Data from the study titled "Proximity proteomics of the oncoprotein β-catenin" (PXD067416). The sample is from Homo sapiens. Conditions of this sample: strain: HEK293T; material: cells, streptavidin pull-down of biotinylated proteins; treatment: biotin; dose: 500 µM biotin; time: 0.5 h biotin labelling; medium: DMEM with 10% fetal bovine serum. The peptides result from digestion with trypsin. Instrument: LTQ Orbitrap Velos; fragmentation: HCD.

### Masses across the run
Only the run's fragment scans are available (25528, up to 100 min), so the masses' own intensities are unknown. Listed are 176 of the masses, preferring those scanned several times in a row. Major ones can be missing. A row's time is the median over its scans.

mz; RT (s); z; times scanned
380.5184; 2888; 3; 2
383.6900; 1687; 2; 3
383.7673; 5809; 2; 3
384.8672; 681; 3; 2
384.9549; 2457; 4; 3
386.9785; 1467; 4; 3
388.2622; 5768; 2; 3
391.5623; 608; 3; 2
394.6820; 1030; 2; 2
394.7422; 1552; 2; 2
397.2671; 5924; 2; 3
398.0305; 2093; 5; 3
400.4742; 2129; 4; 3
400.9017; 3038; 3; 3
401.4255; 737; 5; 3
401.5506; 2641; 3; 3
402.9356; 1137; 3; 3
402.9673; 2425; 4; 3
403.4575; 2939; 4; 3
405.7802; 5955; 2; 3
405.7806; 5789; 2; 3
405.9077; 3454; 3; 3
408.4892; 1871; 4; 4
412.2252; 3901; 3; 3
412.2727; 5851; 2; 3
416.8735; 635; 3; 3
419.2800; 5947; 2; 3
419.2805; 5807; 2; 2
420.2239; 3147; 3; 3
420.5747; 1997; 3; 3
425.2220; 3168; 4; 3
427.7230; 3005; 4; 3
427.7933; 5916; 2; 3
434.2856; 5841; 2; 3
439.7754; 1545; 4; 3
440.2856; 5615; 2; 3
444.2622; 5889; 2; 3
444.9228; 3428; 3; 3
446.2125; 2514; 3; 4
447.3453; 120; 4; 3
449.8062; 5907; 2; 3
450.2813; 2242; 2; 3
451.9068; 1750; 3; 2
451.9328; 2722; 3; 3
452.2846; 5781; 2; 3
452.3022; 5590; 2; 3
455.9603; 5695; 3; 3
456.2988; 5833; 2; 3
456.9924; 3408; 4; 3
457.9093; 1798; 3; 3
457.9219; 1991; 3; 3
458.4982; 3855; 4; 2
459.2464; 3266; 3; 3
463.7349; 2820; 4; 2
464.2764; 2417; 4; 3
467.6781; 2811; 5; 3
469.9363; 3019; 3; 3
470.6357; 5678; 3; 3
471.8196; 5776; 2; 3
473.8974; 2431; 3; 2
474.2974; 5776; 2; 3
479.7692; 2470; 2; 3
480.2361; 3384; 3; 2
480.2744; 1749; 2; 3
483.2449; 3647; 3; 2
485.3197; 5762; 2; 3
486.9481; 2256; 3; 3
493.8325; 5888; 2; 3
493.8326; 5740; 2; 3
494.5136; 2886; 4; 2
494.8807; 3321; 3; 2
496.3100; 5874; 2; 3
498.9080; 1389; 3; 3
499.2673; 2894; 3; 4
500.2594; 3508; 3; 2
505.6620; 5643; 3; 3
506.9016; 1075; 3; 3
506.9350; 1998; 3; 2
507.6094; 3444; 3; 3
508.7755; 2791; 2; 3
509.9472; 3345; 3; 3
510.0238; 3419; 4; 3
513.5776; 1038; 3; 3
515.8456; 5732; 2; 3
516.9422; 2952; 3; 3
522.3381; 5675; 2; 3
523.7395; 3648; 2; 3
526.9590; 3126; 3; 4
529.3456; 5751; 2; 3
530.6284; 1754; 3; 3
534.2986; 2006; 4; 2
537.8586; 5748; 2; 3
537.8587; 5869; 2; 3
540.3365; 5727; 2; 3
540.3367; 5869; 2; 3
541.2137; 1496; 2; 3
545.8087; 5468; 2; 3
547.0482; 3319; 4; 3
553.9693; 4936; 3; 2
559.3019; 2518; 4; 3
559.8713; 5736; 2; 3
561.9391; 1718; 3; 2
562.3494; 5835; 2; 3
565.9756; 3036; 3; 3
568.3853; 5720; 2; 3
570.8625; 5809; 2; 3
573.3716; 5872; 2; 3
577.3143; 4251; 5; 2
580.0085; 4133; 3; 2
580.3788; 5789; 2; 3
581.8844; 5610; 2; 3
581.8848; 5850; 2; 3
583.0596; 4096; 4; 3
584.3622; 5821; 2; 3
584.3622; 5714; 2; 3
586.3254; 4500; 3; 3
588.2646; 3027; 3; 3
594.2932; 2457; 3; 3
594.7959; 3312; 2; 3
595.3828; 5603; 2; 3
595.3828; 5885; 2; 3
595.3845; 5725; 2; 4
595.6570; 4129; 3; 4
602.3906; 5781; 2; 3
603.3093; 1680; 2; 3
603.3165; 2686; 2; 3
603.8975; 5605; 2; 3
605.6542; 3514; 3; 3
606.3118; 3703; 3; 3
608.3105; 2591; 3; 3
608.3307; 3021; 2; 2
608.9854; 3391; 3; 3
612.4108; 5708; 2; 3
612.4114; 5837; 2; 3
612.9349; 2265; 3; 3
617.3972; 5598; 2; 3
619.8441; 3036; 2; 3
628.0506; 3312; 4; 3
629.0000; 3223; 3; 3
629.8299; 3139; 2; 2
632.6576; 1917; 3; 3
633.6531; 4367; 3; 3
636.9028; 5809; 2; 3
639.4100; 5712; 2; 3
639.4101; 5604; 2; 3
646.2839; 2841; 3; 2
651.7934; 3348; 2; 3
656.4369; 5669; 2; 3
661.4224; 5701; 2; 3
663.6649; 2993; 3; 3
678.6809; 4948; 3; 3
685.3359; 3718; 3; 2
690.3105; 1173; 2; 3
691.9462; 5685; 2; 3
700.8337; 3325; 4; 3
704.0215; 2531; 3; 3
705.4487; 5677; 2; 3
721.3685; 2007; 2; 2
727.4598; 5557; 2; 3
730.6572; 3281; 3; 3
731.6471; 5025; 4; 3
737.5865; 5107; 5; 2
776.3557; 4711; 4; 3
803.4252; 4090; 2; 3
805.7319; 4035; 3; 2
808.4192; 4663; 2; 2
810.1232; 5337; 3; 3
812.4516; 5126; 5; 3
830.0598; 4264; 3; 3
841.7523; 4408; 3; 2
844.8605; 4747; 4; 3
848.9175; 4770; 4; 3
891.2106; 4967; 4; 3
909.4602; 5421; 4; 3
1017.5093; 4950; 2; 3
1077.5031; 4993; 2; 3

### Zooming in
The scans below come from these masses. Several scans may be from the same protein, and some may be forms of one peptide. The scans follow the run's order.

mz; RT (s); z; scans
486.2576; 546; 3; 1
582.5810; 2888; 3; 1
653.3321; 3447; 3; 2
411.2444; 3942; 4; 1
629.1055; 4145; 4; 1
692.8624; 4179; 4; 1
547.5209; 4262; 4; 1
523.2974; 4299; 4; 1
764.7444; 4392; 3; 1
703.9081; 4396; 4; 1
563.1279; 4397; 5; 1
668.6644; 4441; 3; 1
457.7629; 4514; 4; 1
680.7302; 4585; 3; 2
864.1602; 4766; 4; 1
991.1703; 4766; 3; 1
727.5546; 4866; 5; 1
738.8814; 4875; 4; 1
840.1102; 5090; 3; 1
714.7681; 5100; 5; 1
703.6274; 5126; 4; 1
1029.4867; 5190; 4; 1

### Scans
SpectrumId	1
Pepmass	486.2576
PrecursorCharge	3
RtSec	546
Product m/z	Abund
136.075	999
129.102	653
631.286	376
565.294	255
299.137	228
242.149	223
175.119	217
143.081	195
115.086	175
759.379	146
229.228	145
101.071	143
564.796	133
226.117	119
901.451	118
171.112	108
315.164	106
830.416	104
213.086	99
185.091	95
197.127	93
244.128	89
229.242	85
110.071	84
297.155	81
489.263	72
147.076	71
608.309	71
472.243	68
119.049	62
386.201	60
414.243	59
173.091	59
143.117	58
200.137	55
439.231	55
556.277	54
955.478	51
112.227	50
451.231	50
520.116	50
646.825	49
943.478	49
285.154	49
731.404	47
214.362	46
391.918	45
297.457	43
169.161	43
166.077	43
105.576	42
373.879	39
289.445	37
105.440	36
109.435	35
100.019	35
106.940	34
Labelled peaks: 175.119 (y1) | 631.286 (y8) | 759.379 (y9) | 830.416 (y10) | 901.451 (y11) | 451.231 (y11²⁺) | 608.309 (y15²⁺) | 143.081 (b2) | 242.149 (b3) | 115.086 (a2) | 226.117 (int AAT-H2O) | 244.128 (int AAT) | 315.164 (int AATA)
Shortlist:
1) AAVAATAAAKGNGGGGGR, 0.90
Protein: Very-long-chain (3R)-3-hydroxyacyl-CoA dehydratase 2 (HACD2, Q6Y1H2)

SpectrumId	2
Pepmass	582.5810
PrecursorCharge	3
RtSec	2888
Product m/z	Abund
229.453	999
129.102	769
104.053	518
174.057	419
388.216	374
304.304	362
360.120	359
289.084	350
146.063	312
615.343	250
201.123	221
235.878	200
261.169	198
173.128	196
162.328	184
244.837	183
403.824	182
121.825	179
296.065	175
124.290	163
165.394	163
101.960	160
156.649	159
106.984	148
Labelled peaks: no assignments
Shortlist: unassigned

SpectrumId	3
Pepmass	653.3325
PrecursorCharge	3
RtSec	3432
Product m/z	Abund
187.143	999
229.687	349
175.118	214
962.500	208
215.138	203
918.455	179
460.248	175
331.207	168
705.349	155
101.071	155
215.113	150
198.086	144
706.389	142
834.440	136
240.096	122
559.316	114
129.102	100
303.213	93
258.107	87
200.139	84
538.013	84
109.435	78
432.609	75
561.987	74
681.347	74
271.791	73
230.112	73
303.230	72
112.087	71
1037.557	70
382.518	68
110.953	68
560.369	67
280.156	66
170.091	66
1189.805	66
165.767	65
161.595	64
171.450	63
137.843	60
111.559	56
Labelled peaks: no assignments
Shortlist: not identified

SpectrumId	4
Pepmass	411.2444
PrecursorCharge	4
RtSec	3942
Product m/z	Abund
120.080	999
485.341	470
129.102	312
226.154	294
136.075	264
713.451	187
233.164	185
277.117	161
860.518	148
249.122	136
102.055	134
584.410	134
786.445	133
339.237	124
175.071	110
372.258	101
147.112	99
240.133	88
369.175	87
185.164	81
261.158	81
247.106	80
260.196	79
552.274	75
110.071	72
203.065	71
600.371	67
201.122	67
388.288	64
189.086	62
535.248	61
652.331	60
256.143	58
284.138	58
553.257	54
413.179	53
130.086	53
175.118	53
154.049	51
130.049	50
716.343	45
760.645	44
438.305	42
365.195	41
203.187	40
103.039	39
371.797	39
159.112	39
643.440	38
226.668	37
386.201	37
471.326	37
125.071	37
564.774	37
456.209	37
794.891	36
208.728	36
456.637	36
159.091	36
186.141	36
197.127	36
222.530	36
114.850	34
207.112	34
Labelled peaks: 147.112 (y1) | 260.196 (y2) | 388.288 (y3) | 485.341 (y4) | 584.410 (y5) | 713.451 (y6) | 860.518 (y7) | 386.201 (b3) | 129.102 (y1-H2O) | 130.086 (y1-NH3) | 240.133 (b2-NH3) | 120.080 (b2-H2O²⁺) | 369.175 (b3-NH3) | 552.274 (b5-H2O) | 553.257 (b5-NH3) | 652.331 (b6-NH3) | 197.127 (int VP) | 226.154 (int PK) | 233.164 (int LF-CO) | 249.122 (int FE-CO) | 261.158 (int LF) | 277.117 (int FE) | 339.237 (int PKL) | 438.305 (int VPKL) | 102.055 (imm E)
Shortlist:
1) QKEPSVLFEVPKLK, 0.99
Protein: Synaptotagmin-like protein 4 (SYTL4, Q96C24)

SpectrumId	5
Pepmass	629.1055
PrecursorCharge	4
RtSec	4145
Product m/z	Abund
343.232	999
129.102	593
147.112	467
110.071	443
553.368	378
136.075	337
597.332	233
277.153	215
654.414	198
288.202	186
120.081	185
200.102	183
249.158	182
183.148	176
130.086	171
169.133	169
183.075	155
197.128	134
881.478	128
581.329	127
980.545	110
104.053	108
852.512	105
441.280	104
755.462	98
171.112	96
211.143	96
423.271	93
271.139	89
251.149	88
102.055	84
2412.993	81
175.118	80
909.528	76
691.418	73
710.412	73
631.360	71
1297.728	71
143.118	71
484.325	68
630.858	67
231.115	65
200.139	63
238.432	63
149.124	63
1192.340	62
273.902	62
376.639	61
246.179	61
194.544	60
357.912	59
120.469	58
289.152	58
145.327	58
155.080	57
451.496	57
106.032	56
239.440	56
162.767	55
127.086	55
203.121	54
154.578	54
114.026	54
Labelled peaks: 147.112 (y1) | 246.179 (y2) | 343.232 (y3) | 553.368 (y5) | 654.414 (y6) | 755.462 (y7) | 852.512 (y8) | 909.528 (y9) | 200.102 (b2) | 441.280 (b4) | 691.418 (b6) | 581.329 (b10²⁺) | 630.858 (b11²⁺) | 129.102 (y1-H2O) | 130.086 (y1-NH3) | 183.075 (b2-NH3) | 423.271 (b4-H2O) | 127.086 (int GP-CO) | 143.118 (int LG-CO) | 155.080 (int GP) | 169.133 (int PV-CO) | 171.112 (int LG) | 183.148 (int PI-CO) | 197.128 (int PV) | 203.121 (int VM-CO) | 211.143 (int PI) | 231.115 (int VM) | 249.158 (int YL-CO) | 251.149 (int LH) | 271.139 (int VNG) | 277.153 (int YL) | 104.053 (imm M) | 110.071 (imm H) | 136.075 (imm Y) | 631.360 (b11²⁺ iso1)
Shortlist:
1) AQKLLHYLGHVMVNGPTTPIPVK, 0.99
Protein: Pyruvate carboxylase, mitochondrial (PC, P11498)

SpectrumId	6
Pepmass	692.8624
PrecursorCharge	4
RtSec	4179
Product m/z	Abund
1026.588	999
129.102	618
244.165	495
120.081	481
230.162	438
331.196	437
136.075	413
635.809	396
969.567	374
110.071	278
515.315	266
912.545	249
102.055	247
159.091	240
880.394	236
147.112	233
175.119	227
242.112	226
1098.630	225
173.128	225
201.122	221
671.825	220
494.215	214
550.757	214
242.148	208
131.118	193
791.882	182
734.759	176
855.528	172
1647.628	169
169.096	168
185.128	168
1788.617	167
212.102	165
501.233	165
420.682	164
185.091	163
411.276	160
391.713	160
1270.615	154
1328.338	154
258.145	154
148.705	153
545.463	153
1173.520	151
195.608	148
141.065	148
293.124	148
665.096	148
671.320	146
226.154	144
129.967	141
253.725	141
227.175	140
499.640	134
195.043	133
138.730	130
Labelled peaks: 147.112 (y1) | 244.165 (y2) | 331.196 (y3) | 515.315 (y5) | 855.528 (y9) | 912.545 (y10) | 969.567 (y11) | 1026.588 (y12) | 420.682 (b8²⁺) | 494.215 (b9²⁺) | 550.757 (b10²⁺) | 1270.615 (b12) | 635.809 (b12²⁺) | 129.102 (y1-H2O) | 226.154 (y2-H2O) | 791.882 (b16-H2O²⁺) | 185.091 (int SP) | 185.128 (int LA) | 227.175 (int LI) | 242.148 (int VAA) | 102.055 (imm E) | 110.071 (imm H) | 120.081 (imm F)
Shortlist:
1) RGEESSGHFLVAATGTAAGGGGGLILASPK, 0.90
Protein: Sal-like protein 2 (SALL2, Q9Y467)

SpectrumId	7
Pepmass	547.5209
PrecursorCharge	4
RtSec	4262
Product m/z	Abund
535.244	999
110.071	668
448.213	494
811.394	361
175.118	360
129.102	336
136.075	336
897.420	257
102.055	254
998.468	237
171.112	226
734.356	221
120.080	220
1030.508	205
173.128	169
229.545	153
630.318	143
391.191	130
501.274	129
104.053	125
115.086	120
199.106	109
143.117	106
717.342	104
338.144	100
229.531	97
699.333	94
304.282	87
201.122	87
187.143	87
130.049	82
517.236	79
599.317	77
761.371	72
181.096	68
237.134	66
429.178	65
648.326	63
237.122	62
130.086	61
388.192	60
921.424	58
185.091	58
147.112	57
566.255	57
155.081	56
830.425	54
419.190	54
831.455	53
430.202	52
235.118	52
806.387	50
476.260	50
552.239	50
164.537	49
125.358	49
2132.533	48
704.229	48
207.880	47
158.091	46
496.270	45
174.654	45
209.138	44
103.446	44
Labelled peaks: 175.118 (y1) | 391.191 (y3) | 448.213 (y4) | 535.244 (y5) | 648.326 (y6) | 806.387 (y8) | 921.424 (y9) | 388.192 (b4) | 501.274 (b5) | 630.318 (b6) | 717.342 (b7) | 830.425 (b8) | 1030.508 (b10) | 158.091 (y1-NH3) | 430.202 (y4-H2O) | 517.236 (y5-H2O) | 699.333 (b7-H2O) | 761.371 (b15-H2O²⁺) | 998.468 (b20-NH3²⁺) | 173.128 (int SL-CO) | 201.122 (int SL) | 209.138 (int HV-CO) | 237.134 (int HV) | 338.144 (int AEH) | 102.055 (imm E) | 110.071 (imm H)
Shortlist:
1) SRGSLESIAEHVDASLSGSER, 0.99
Protein: Centrosome-associated protein 350 (CEP350, Q5VT06)

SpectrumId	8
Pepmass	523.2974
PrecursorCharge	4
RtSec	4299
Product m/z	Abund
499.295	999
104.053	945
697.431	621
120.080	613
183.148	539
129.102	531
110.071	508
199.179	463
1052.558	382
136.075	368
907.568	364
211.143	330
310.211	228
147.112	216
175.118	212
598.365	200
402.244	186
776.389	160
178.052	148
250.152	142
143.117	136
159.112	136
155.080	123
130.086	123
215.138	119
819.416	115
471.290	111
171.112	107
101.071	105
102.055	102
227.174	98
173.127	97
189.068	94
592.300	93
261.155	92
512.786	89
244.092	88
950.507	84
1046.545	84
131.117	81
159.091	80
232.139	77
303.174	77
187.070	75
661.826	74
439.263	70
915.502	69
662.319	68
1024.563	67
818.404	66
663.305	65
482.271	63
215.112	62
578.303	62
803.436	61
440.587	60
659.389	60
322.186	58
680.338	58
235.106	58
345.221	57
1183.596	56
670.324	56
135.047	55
Labelled peaks: 175.118 (y1) | 232.139 (y2) | 345.221 (y3) | 402.244 (y4) | 499.295 (y5) | 250.152 (y5²⁺) | 598.365 (y6) | 697.431 (y7) | 907.568 (y9) | 189.068 (b2) | 1046.545 (b9) | 1183.596 (b10) | 592.300 (b10²⁺) | 215.112 (y2-NH3) | 482.271 (y5-NH3) | 143.117 (int GI-CO) | 155.080 (int PG) | 171.112 (int GI) | 183.148 (int PL-CO) | 211.143 (int PL) | 215.138 (int IT) | 310.211 (int PIV) | 104.053 (imm M) | 110.071 (imm H) | 136.075 (imm Y)
Shortlist:
1) MGITPLRNYHPIVVPGLGR, 0.99
Protein: General transcription factor 3C polypeptide 1 (GTF3C1, Q12789)

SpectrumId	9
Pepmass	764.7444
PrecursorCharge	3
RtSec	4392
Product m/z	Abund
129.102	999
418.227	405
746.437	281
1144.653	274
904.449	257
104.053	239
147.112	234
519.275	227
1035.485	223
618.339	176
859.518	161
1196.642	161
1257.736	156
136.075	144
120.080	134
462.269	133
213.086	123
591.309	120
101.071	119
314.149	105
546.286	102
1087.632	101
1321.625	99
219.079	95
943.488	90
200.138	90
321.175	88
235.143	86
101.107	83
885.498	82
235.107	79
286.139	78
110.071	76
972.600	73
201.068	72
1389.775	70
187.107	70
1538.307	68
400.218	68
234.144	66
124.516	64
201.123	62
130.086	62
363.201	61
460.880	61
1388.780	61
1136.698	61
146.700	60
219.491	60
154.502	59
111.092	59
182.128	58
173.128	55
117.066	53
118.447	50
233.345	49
Labelled peaks: 147.112 (y1) | 234.144 (y2) | 321.175 (y3) | 418.227 (y4) | 519.275 (y5) | 618.339 (y6) | 746.437 (y7) | 859.518 (y8) | 972.600 (y9) | 1087.632 (y10) | 1144.653 (y11) | 1257.736 (y12) | 1388.780 (y13) | 200.138 (b2) | 363.201 (b3) | 462.269 (b4) | 591.309 (b5) | 904.449 (b8) | 1035.485 (b9) | 129.102 (y1-H2O) | 130.086 (y1-NH3) | 400.218 (y4-H2O) | 182.128 (b2-H2O) | 101.107 (a1) | 173.128 (int VT-CO) | 201.123 (int VT) | 235.107 (int AY) | 286.139 (int LGD) | 314.149 (int ANQ) | 101.071 (imm Q) | 104.053 (imm M) | 136.075 (imm Y) | 1389.775 (y13 iso1)
Shortlist:
1) KAYVEANQMLGDLIKVTPSSK, 0.99
Protein: Pyruvate carboxylase, mitochondrial (PC, P11498)

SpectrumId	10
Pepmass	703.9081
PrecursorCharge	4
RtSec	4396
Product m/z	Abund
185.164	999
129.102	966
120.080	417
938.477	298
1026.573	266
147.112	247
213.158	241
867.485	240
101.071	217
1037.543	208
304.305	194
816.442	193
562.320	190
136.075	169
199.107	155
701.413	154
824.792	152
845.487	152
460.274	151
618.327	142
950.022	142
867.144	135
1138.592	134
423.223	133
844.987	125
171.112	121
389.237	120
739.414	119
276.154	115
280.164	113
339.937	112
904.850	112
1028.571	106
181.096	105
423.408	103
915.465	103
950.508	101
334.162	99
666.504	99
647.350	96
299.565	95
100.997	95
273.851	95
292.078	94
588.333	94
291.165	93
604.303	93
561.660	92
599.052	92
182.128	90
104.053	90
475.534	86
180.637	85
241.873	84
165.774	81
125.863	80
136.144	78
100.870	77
Labelled peaks: 147.112 (y1) | 276.154 (y2) | 389.237 (y3) | 460.274 (y4) | 588.333 (y5) | 701.413 (y6) | 816.442 (y7) | 1026.573 (y9) | 562.320 (y10²⁺) | 867.144 (y24³⁺) | 904.850 (y25³⁺) | 213.158 (b2) | 844.987 (b16²⁺) | 129.102 (y1-H2O) | 185.164 (a2) | 423.223 (int PPLD) | 101.071 (imm Q) | 845.487 (b16²⁺ iso1) | 867.485 (y24³⁺ iso1)
Shortlist:
1) VLKDLPRVEGRPGASLPPLDLQALEK as its M+1 isotope, 0.90
Protein: Pyruvate carboxylase, mitochondrial (PC, P11498)

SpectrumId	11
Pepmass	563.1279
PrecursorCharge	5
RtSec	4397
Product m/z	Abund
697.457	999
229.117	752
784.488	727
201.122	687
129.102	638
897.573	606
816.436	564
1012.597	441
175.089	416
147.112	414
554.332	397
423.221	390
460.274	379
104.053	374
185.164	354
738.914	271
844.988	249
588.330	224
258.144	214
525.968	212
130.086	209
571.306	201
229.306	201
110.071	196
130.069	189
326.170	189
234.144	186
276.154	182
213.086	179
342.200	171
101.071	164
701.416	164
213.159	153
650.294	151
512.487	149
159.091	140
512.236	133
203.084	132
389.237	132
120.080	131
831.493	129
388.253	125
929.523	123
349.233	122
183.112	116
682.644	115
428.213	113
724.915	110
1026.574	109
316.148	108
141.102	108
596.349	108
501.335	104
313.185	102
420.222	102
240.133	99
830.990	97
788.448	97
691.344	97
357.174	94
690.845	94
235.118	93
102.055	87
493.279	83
Labelled peaks: 147.112 (y1) | 276.154 (y2) | 389.237 (y3) | 460.274 (y4) | 588.330 (y5) | 701.416 (y6) | 816.436 (y7) | 929.523 (y8) | 1026.574 (y9) | 213.159 (b2) | 554.332 (b10²⁺) | 788.448 (b15²⁺) | 525.968 (b15³⁺) | 844.988 (b16²⁺) | 129.102 (y1-H2O) | 130.086 (y1-NH3) | 258.144 (y2-H2O) | 130.069 (y2-NH3²⁺) | 571.306 (y5-NH3) | 185.164 (a2) | 313.185 (int LQA) | 326.170 (int DLP) | 357.174 (int DLQ) | 423.221 (int PPLD) | 428.213 (int DLQA) | 101.071 (imm Q) | 102.055 (imm E)
Shortlist:
1) VLKDLPRVEGRPGASLPPLDLQALEK, 0.99
Protein: Pyruvate carboxylase, mitochondrial (PC, P11498)
Probable second peptide in the scan: IDISPVLLQK, 2+, precursor 563.35. Ions: 229.117 (b2) | 342.200 (b3) | 388.253 (y3) | 501.335 (y4) | 697.457 (y6) | 784.488 (y7) | 897.573 (y8) | 1012.597 (y9)

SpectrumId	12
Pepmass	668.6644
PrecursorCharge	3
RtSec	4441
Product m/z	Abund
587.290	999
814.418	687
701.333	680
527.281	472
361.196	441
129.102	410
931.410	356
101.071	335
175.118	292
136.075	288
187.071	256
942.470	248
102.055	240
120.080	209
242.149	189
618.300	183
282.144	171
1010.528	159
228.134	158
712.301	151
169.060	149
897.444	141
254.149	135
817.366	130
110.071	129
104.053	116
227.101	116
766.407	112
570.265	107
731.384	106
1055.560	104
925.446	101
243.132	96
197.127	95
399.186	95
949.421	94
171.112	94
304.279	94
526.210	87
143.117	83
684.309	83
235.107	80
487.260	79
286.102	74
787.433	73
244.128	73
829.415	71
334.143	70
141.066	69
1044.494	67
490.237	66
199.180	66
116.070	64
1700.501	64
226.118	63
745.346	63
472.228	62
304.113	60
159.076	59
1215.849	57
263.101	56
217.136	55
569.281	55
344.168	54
Labelled peaks: 175.118 (y1) | 361.196 (y2) | 490.237 (y3) | 587.290 (y4) | 701.333 (y5) | 814.418 (y6) | 942.470 (y7) | 1055.560 (y8) | 187.071 (b2) | 949.421 (b8) | 344.168 (y2-NH3) | 472.228 (y3-H2O) | 569.281 (y4-H2O) | 570.265 (y4-NH3) | 684.309 (y5-NH3) | 925.446 (y7-NH3) | 169.060 (b2-H2O) | 282.144 (b3-H2O) | 526.210 (b5-H2O) | 817.366 (b7-H2O) | 931.410 (b8-H2O) | 1044.494 (b9-H2O) | 102.055 (a1) | 159.076 (a2) | 143.117 (int GL-CO) | 171.112 (int GL) | 227.101 (int PE) | 228.134 (int NL) | 242.149 (int LQ) | 243.132 (int LE) | 244.128 (int DK) | 101.071 (imm Q) | 136.075 (imm Y)
Shortlist:
1) EGLEDKYNLQLNPEWR, 0.99
Protein: PIH1 domain-containing protein 1 (PIH1D1, Q9NWS0)

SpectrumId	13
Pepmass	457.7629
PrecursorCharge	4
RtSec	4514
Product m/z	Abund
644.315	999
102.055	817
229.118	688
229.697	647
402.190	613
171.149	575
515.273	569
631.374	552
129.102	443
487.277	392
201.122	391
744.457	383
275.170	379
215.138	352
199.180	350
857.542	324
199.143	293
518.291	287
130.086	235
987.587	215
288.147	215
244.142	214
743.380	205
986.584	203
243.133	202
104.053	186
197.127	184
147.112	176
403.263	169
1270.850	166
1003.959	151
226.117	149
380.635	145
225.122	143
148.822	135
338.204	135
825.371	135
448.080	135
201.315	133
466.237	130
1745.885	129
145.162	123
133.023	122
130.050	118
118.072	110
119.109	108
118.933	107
Labelled peaks: 147.112 (y1) | 275.170 (y3) | 403.263 (y4) | 518.291 (y5) | 631.374 (y6) | 744.457 (y7) | 857.542 (y8) | 986.584 (y9) | 288.147 (b2) | 402.190 (b3) | 515.273 (b4) | 644.315 (b5) | 743.380 (b6) | 129.102 (y1-H2O) | 130.086 (y1-NH3) | 201.122 (y2-NH3) | 487.277 (a4) | 171.149 (int VV-CO) | 199.143 (int VV) | 215.138 (int IE-CO) | 225.122 (int IE-H2O) | 229.118 (int EV) | 243.133 (int IE) | 102.055 (imm E) | 104.053 (imm M) | 987.587 (y9 iso1)
Shortlist:
1) MRNIEVVELLLDKGAK, 0.99
Protein: Kinase D-interacting substrate of 220 kDa (KIDINS220, Q9ULH0)

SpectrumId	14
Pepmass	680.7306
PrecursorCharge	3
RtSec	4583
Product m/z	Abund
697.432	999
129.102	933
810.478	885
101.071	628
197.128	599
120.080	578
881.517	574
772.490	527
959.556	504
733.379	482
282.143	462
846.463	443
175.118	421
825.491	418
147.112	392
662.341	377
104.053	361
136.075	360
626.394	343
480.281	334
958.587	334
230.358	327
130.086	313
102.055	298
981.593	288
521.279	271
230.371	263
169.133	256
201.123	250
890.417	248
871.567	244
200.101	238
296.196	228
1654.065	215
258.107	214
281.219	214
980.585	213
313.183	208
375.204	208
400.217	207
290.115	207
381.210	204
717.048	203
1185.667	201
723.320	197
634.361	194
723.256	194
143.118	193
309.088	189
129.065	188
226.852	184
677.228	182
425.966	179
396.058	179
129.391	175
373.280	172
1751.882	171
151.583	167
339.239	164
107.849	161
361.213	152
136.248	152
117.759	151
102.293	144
Labelled peaks: 147.112 (y1) | 373.280 (y3) | 772.490 (y7) | 958.587 (y9) | 626.394 (b6) | 697.432 (b7) | 825.491 (b8) | 129.102 (y1-H2O) | 130.086 (y1-NH3) | 120.080 (b2-NH3²⁺) | 313.183 (int LAQ) | 400.217 (int SLAQ) | 101.071 (imm Q) | 102.055 (imm E)
Shortlist:
1) VRGISLAQQESVSLAQIIK, 0.90
Protein: Centrosome-associated protein 350 (CEP350, Q5VT06)

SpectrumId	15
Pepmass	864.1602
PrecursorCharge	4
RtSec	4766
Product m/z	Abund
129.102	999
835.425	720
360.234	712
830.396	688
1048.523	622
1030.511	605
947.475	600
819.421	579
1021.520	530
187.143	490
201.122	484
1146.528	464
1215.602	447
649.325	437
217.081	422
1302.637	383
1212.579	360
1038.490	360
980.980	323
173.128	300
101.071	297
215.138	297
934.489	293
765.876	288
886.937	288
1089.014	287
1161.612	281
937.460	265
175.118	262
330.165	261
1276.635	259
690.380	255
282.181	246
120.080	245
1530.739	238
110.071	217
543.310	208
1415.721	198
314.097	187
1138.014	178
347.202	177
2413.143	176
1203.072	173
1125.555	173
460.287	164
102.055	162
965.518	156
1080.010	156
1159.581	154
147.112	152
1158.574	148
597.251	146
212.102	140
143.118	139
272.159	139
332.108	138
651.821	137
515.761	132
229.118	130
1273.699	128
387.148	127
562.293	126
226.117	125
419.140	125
Labelled peaks: 175.118 (y1) | 360.234 (y3) | 562.293 (y5) | 649.325 (y6) | 835.425 (y8) | 934.489 (y9) | 1021.520 (y10) | 1158.574 (y11) | 1215.602 (y12) | 1302.637 (y13) | 651.821 (y13²⁺) | 1415.721 (y14) | 1530.739 (y15) | 765.876 (y15²⁺) | 830.396 (y16²⁺) | 886.937 (y17²⁺) | 937.460 (y18²⁺) | 980.980 (y19²⁺) | 1038.490 (y20²⁺) | 1089.014 (y21²⁺) | 1146.528 (y22²⁺) | 1203.072 (y23²⁺) | 201.122 (b2) | 543.310 (b5) | 272.159 (b5²⁺) | 690.380 (b6) | 819.421 (b7) | 947.475 (b8) | 1048.523 (b9) | 1161.612 (b10) | 1276.635 (b11) | 1080.010 (y21-H2O²⁺) | 1138.014 (y22-NH3²⁺) | 282.181 (b3-H2O) | 1030.511 (b9-H2O) | 515.761 (b9-H2O²⁺) | 173.128 (a2) | 187.143 (int TL-CO) | 215.138 (int TL) | 217.081 (int DT) | 229.118 (int LD) | 314.097 (int DTD-H2O) | 330.165 (int TLD) | 332.108 (int DTD) | 419.140 (int DTDS) | 101.071 (imm Q) | 102.055 (imm E) | 110.071 (imm H) | 120.080 (imm F) | 1159.581 (y11 iso1)
Shortlist:
1) LSVKDFEQTLDTDSTLEDLSGHSVSVSSDKGR as its M+1 isotope, 0.90
Protein: Centrosome-associated protein 350 (CEP350, Q5VT06)

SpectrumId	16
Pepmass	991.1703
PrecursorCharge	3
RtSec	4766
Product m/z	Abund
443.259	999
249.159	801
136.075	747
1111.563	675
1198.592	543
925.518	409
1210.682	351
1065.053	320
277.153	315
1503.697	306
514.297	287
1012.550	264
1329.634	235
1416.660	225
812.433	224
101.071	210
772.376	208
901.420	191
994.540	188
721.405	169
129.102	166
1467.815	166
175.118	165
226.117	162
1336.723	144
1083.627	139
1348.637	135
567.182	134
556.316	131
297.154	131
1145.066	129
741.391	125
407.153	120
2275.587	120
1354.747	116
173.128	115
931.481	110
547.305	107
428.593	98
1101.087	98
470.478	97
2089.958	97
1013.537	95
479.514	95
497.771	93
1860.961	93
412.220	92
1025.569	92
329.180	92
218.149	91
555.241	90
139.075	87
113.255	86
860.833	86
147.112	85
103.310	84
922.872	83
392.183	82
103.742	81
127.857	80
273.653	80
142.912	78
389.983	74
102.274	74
Labelled peaks: 147.112 (y1) | 218.149 (y2) | 443.259 (y4) | 514.297 (y5) | 772.376 (y7) | 901.420 (y8) | 1111.563 (y10) | 1198.592 (y11) | 1329.634 (y12) | 1416.660 (y13) | 1503.697 (y14) | 556.316 (b5) | 741.391 (b7) | 812.433 (b8) | 925.518 (b9) | 1012.550 (b10) | 1210.682 (b12) | 1354.747 (b14) | 1467.815 (b15) | 129.102 (y1-H2O) | 329.180 (y3-NH3) | 994.540 (b10-H2O) | 497.771 (b10-H2O²⁺) | 547.305 (b11-H2O²⁺) | 1336.723 (b14-H2O) | 226.117 (int PQ) | 297.154 (int APQ) | 101.071 (imm Q) | 1013.537 (b10 iso1)
Shortlist:
1) RLSAQGQAISVVGSLSSMSPLEEEAPQAK as its M+1 isotope, 0.90
Protein: Symplekin (SYMPK, Q92797)

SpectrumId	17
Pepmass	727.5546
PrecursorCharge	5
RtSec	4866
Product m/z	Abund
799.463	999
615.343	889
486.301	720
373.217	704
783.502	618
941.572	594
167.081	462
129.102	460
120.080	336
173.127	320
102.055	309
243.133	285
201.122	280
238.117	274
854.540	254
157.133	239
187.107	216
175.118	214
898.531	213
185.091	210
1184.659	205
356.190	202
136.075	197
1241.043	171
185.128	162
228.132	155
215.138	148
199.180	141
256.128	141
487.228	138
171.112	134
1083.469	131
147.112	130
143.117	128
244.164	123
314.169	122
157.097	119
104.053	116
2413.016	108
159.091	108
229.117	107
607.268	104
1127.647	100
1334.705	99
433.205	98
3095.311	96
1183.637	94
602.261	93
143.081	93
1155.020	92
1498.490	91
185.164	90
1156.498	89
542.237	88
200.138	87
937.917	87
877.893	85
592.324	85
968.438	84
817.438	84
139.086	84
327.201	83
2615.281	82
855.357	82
Labelled peaks: 175.118 (y1) | 373.217 (y3) | 486.301 (y4) | 615.343 (y5) | 799.463 (y7) | 898.531 (y8) | 159.091 (b3²⁺) | 855.357 (b8) | 968.438 (b9) | 1083.469 (b10) | 542.237 (b10²⁺) | 937.917 (b17²⁺) | 1241.043 (b22²⁺) | 356.190 (y3-NH3) | 238.117 (int PSA-H2O) | 256.128 (int PSA) | 314.169 (int ALE) | 102.055 (imm E) | 120.080 (imm F)
Shortlist:
1) TKSHDDGNIDLESDSFLKFDSEPSAVALELPTR, 0.90
Protein: Protein SON (SON, P18583)

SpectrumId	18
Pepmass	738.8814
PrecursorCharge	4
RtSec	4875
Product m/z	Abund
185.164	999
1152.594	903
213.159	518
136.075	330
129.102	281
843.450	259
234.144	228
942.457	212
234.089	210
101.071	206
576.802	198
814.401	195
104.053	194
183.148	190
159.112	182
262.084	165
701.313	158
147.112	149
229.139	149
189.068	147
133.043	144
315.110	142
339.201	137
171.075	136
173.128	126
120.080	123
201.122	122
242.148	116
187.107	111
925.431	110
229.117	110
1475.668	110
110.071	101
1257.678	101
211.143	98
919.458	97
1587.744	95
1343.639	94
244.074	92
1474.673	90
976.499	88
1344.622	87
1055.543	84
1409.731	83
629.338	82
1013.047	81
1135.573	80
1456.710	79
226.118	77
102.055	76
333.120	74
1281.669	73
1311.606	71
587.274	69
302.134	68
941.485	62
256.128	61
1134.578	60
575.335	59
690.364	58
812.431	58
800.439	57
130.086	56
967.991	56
Labelled peaks: 147.112 (y1) | 234.144 (y2) | 587.274 (y5) | 701.313 (y6) | 814.401 (y7) | 942.457 (y8) | 1055.543 (y9) | 1152.594 (y10) | 576.802 (y10²⁺) | 213.159 (b2) | 129.102 (y1-H2O) | 130.086 (y1-NH3) | 925.431 (y8-NH3) | 1134.578 (y10-H2O) | 1135.573 (y10-NH3) | 185.164 (a2) | 183.148 (int IP-CO) | 189.068 (int MG) | 201.122 (int LD-CO) | 211.143 (int IP) | 226.118 (int PQ) | 229.117 (int LD) | 242.148 (int QL) | 339.201 (int PLQ) | 101.071 (imm Q) | 102.055 (imm E) | 104.053 (imm M) | 110.071 (imm H) | 136.075 (imm Y)
Shortlist:
1) LVMGGPQQLYHLDAYIPLQINSHESK as its M+1 isotope, 0.80
Protein: PIH1 domain-containing protein 1 (PIH1D1, Q9NWS0), if the peptide is right

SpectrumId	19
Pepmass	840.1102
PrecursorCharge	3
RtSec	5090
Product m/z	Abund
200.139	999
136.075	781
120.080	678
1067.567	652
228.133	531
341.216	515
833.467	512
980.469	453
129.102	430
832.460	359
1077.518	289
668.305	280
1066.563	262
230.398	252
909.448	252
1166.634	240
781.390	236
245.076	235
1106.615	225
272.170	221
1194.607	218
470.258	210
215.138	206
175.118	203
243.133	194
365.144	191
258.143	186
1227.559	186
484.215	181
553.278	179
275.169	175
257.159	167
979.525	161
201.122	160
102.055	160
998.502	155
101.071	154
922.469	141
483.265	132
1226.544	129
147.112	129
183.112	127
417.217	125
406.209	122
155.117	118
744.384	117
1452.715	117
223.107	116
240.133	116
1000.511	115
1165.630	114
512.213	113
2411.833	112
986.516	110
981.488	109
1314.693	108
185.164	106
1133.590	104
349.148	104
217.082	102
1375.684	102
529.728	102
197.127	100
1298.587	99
Labelled peaks: 147.112 (y1) | 275.169 (y2) | 406.209 (y3) | 553.278 (y4) | 668.305 (y5) | 781.390 (y6) | 909.448 (y7) | 980.469 (y8) | 1194.607 (y10) | 228.133 (b2) | 341.216 (b3) | 470.258 (b4) | 129.102 (y1-H2O) | 257.159 (y2-H2O) | 258.143 (y2-NH3) | 200.139 (a2) | 197.127 (int TL-H2O) | 215.138 (int TL) | 243.133 (int LE) | 101.071 (imm Q) | 102.055 (imm E) | 120.080 (imm F) | 981.488 (y8 iso1)
Shortlist:
1) NLLELEVQKEQTLAQIDFMQK, 0.99
Protein: Outer kinetochore KNL1 complex subunit KNL1 (KNL1, Q8NG31)

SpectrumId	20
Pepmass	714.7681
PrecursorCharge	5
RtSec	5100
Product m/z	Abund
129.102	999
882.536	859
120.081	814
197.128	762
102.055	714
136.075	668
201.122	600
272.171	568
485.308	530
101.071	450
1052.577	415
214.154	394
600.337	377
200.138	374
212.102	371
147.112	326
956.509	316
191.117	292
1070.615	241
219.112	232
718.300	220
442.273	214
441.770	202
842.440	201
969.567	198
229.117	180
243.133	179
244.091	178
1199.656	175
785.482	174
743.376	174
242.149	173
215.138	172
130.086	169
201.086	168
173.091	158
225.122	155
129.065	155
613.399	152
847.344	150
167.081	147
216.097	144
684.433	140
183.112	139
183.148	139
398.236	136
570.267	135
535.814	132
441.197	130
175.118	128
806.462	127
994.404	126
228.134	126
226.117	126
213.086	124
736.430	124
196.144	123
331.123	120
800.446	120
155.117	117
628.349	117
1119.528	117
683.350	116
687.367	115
Labelled peaks: 147.112 (y1) | 485.308 (y4) | 613.399 (y5) | 684.433 (y6) | 785.482 (y7) | 882.536 (y8) | 441.770 (y8²⁺) | 969.567 (y9) | 1070.615 (y10) | 535.814 (y10²⁺) | 1199.656 (y11) | 600.337 (y11²⁺) | 242.149 (b2) | 129.102 (y1-H2O) | 130.086 (y1-NH3) | 225.122 (b2-NH3) | 441.197 (b4-NH3) | 718.300 (b6-H2O) | 847.344 (b7-H2O) | 994.404 (b8-H2O) | 1119.528 (b19-NH3²⁺) | 101.071 (a1) | 214.154 (a2) | 173.091 (int TA) | 183.112 (int LS-H2O) | 200.138 (int AK) | 201.086 (int EA) | 201.122 (int LS) | 215.138 (int LE-CO) | 216.097 (int SQ) | 226.117 (int PQ) | 229.117 (int DL) | 243.133 (int LE) | 244.091 (int QD) | 331.123 (int SQD) | 398.236 (int PTAK) | 102.055 (imm E) | 120.081 (imm F) | 136.075 (imm Y) | 442.273 (y8²⁺ iso1)
Shortlist:
1) QLESYDEFIKKTEAELSQDLETSPTAKPQIK as its M+3 isotope, 0.85
Protein: Centrosome-associated protein 350 (CEP350, Q5VT06)

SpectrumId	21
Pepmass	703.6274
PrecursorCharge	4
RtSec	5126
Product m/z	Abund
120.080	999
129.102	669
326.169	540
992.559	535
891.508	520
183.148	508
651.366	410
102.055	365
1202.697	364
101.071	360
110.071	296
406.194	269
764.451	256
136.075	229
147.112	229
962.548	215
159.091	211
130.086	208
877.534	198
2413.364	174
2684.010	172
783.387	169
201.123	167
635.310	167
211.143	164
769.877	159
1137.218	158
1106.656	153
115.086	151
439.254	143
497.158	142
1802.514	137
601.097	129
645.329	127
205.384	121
Labelled peaks: 147.112 (y1) | 651.366 (y5) | 764.451 (y6) | 877.534 (y7) | 992.559 (y8) | 1202.697 (y10) | 891.508 (b8) | 962.548 (b9) | 769.877 (b15²⁺) | 129.102 (y1-H2O) | 130.086 (y1-NH3) | 645.329 (b12-H2O²⁺) | 326.169 (int PID) | 406.194 (int LYE) | 439.254 (int PIDL) | 101.071 (imm Q) | 102.055 (imm E) | 110.071 (imm H) | 136.075 (imm Y)
Shortlist:
1) SHLRQLGVAESESSGAPIDLLYELVK, 0.90
Protein: Protein Wiz (WIZ, O95785)

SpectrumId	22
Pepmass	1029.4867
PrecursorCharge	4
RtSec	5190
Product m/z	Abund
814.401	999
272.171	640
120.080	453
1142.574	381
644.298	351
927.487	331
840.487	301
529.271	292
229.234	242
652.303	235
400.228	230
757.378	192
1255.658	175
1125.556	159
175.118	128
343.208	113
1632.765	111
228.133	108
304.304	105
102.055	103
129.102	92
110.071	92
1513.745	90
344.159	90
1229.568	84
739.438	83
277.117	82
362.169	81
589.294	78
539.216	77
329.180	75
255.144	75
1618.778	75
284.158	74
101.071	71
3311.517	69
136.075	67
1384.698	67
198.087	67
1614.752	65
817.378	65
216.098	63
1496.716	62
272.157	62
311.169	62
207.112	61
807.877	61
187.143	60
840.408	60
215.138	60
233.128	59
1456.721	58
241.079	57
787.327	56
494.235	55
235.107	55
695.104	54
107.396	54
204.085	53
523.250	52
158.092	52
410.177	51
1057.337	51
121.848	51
Labelled peaks: 175.118 (y1) | 272.171 (y2) | 343.208 (y3) | 400.228 (y4) | 529.271 (y5) | 644.298 (y6) | 757.378 (y7) | 814.401 (y8) | 927.487 (y9) | 1142.574 (y11) | 1255.658 (y12) | 1384.698 (y13) | 1513.745 (y14) | 410.177 (b4) | 539.216 (b5) | 652.303 (b6) | 494.235 (b9²⁺) | 1632.765 (b15) | 158.092 (y1-NH3) | 255.144 (y2-NH3) | 1125.556 (y11-NH3) | 1496.716 (y14-NH3) | 1614.752 (b15-H2O) | 807.877 (b15-H2O²⁺) | 187.143 (int TL-CO) | 198.087 (int SQ-H2O) | 207.112 (int FS-CO) | 215.138 (int TL) | 216.098 (int SQ) | 228.133 (int LN) | 235.107 (int FS) | 272.157 (int TLG) | 277.117 (int FE) | 311.169 (int TLN-H2O) | 329.180 (int TLN) | 344.159 (int TPY-H2O) | 362.169 (int TPY) | 589.294 (int PYTLN) | 101.071 (imm Q) | 102.055 (imm E) | 110.071 (imm H) | 120.080 (imm F) | 136.075 (imm Y)
Shortlist:
1) ASHNELPHTELSSQTPYTLNFSFEELNTLGLDEGAPR, 0.90
Protein: Kinase D-interacting substrate of 220 kDa (KIDINS220, Q9ULH0)

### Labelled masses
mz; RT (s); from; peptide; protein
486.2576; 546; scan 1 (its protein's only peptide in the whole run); AAVAATAAAKGNGGGGGR; HACD2 (rests on one peptide)
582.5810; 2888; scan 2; unlabelled; -
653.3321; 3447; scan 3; unlabelled; -
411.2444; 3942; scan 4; QKEPSVLFEVPKLK; SYTL4
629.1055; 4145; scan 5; AQKLLHYLGHVMVNGPTTPIPVK; PC
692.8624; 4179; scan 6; RGEESSGHFLVAATGTAAGGGGGLILASPK; SALL2
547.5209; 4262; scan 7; SRGSLESIAEHVDASLSGSER; CEP350
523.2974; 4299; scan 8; MGITPLRNYHPIVVPGLGR; GTF3C1
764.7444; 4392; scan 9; KAYVEANQMLGDLIKVTPSSK; PC
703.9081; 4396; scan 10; VLKDLPRVEGRPGASLPPLDLQALEK as its M+1 isotope; PC
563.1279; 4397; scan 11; VLKDLPRVEGRPGASLPPLDLQALEK; PC
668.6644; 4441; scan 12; EGLEDKYNLQLNPEWR; PIH1D1
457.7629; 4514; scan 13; MRNIEVVELLLDKGAK; KIDINS220
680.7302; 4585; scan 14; VRGISLAQQESVSLAQIIK; CEP350
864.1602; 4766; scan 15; LSVKDFEQTLDTDSTLEDLSGHSVSVSSDKGR as its M+1 isotope; CEP350
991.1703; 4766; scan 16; RLSAQGQAISVVGSLSSMSPLEEEAPQAK as its M+1 isotope; SYMPK
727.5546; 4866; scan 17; TKSHDDGNIDLESDSFLKFDSEPSAVALELPTR; SON
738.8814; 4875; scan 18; LVMGGPQQLYHLDAYIPLQINSHESK as its M+1 isotope (uncertain); PIH1D1, if the peptide is right
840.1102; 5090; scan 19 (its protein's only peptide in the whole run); NLLELEVQKEQTLAQIDFMQK; KNL1 (rests on one peptide)
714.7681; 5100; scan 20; QLESYDEFIKKTEAELSQDLETSPTAKPQIK as its M+3 isotope; CEP350
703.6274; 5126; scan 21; SHLRQLGVAESESSGAPIDLLYELVK; WIZ
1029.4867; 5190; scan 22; ASHNELPHTELSSQTPYTLNFSFEELNTLGLDEGAPR; KIDINS220

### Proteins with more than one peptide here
- Scans 5, 9, 10 and 11: 3 peptides of Pyruvate carboxylase, mitochondrial (PC, P11498). These scans cover residues 497-519, 892-912 and 967-992 of its 1178 residues.
- Scans 7, 14, 15 and 20: 4 peptides of Centrosome-associated protein 350 (CEP350, Q5VT06). These scans cover residues 1218-1249, 1352-1370, 2093-2123 and 2158-2178 of its 3117 residues.
- Scans 13 and 22: 2 peptides of Kinase D-interacting substrate of 220 kDa (KIDINS220, Q9ULH0). These scans cover residues 345-360 and 1308-1344 of its 1771 residues.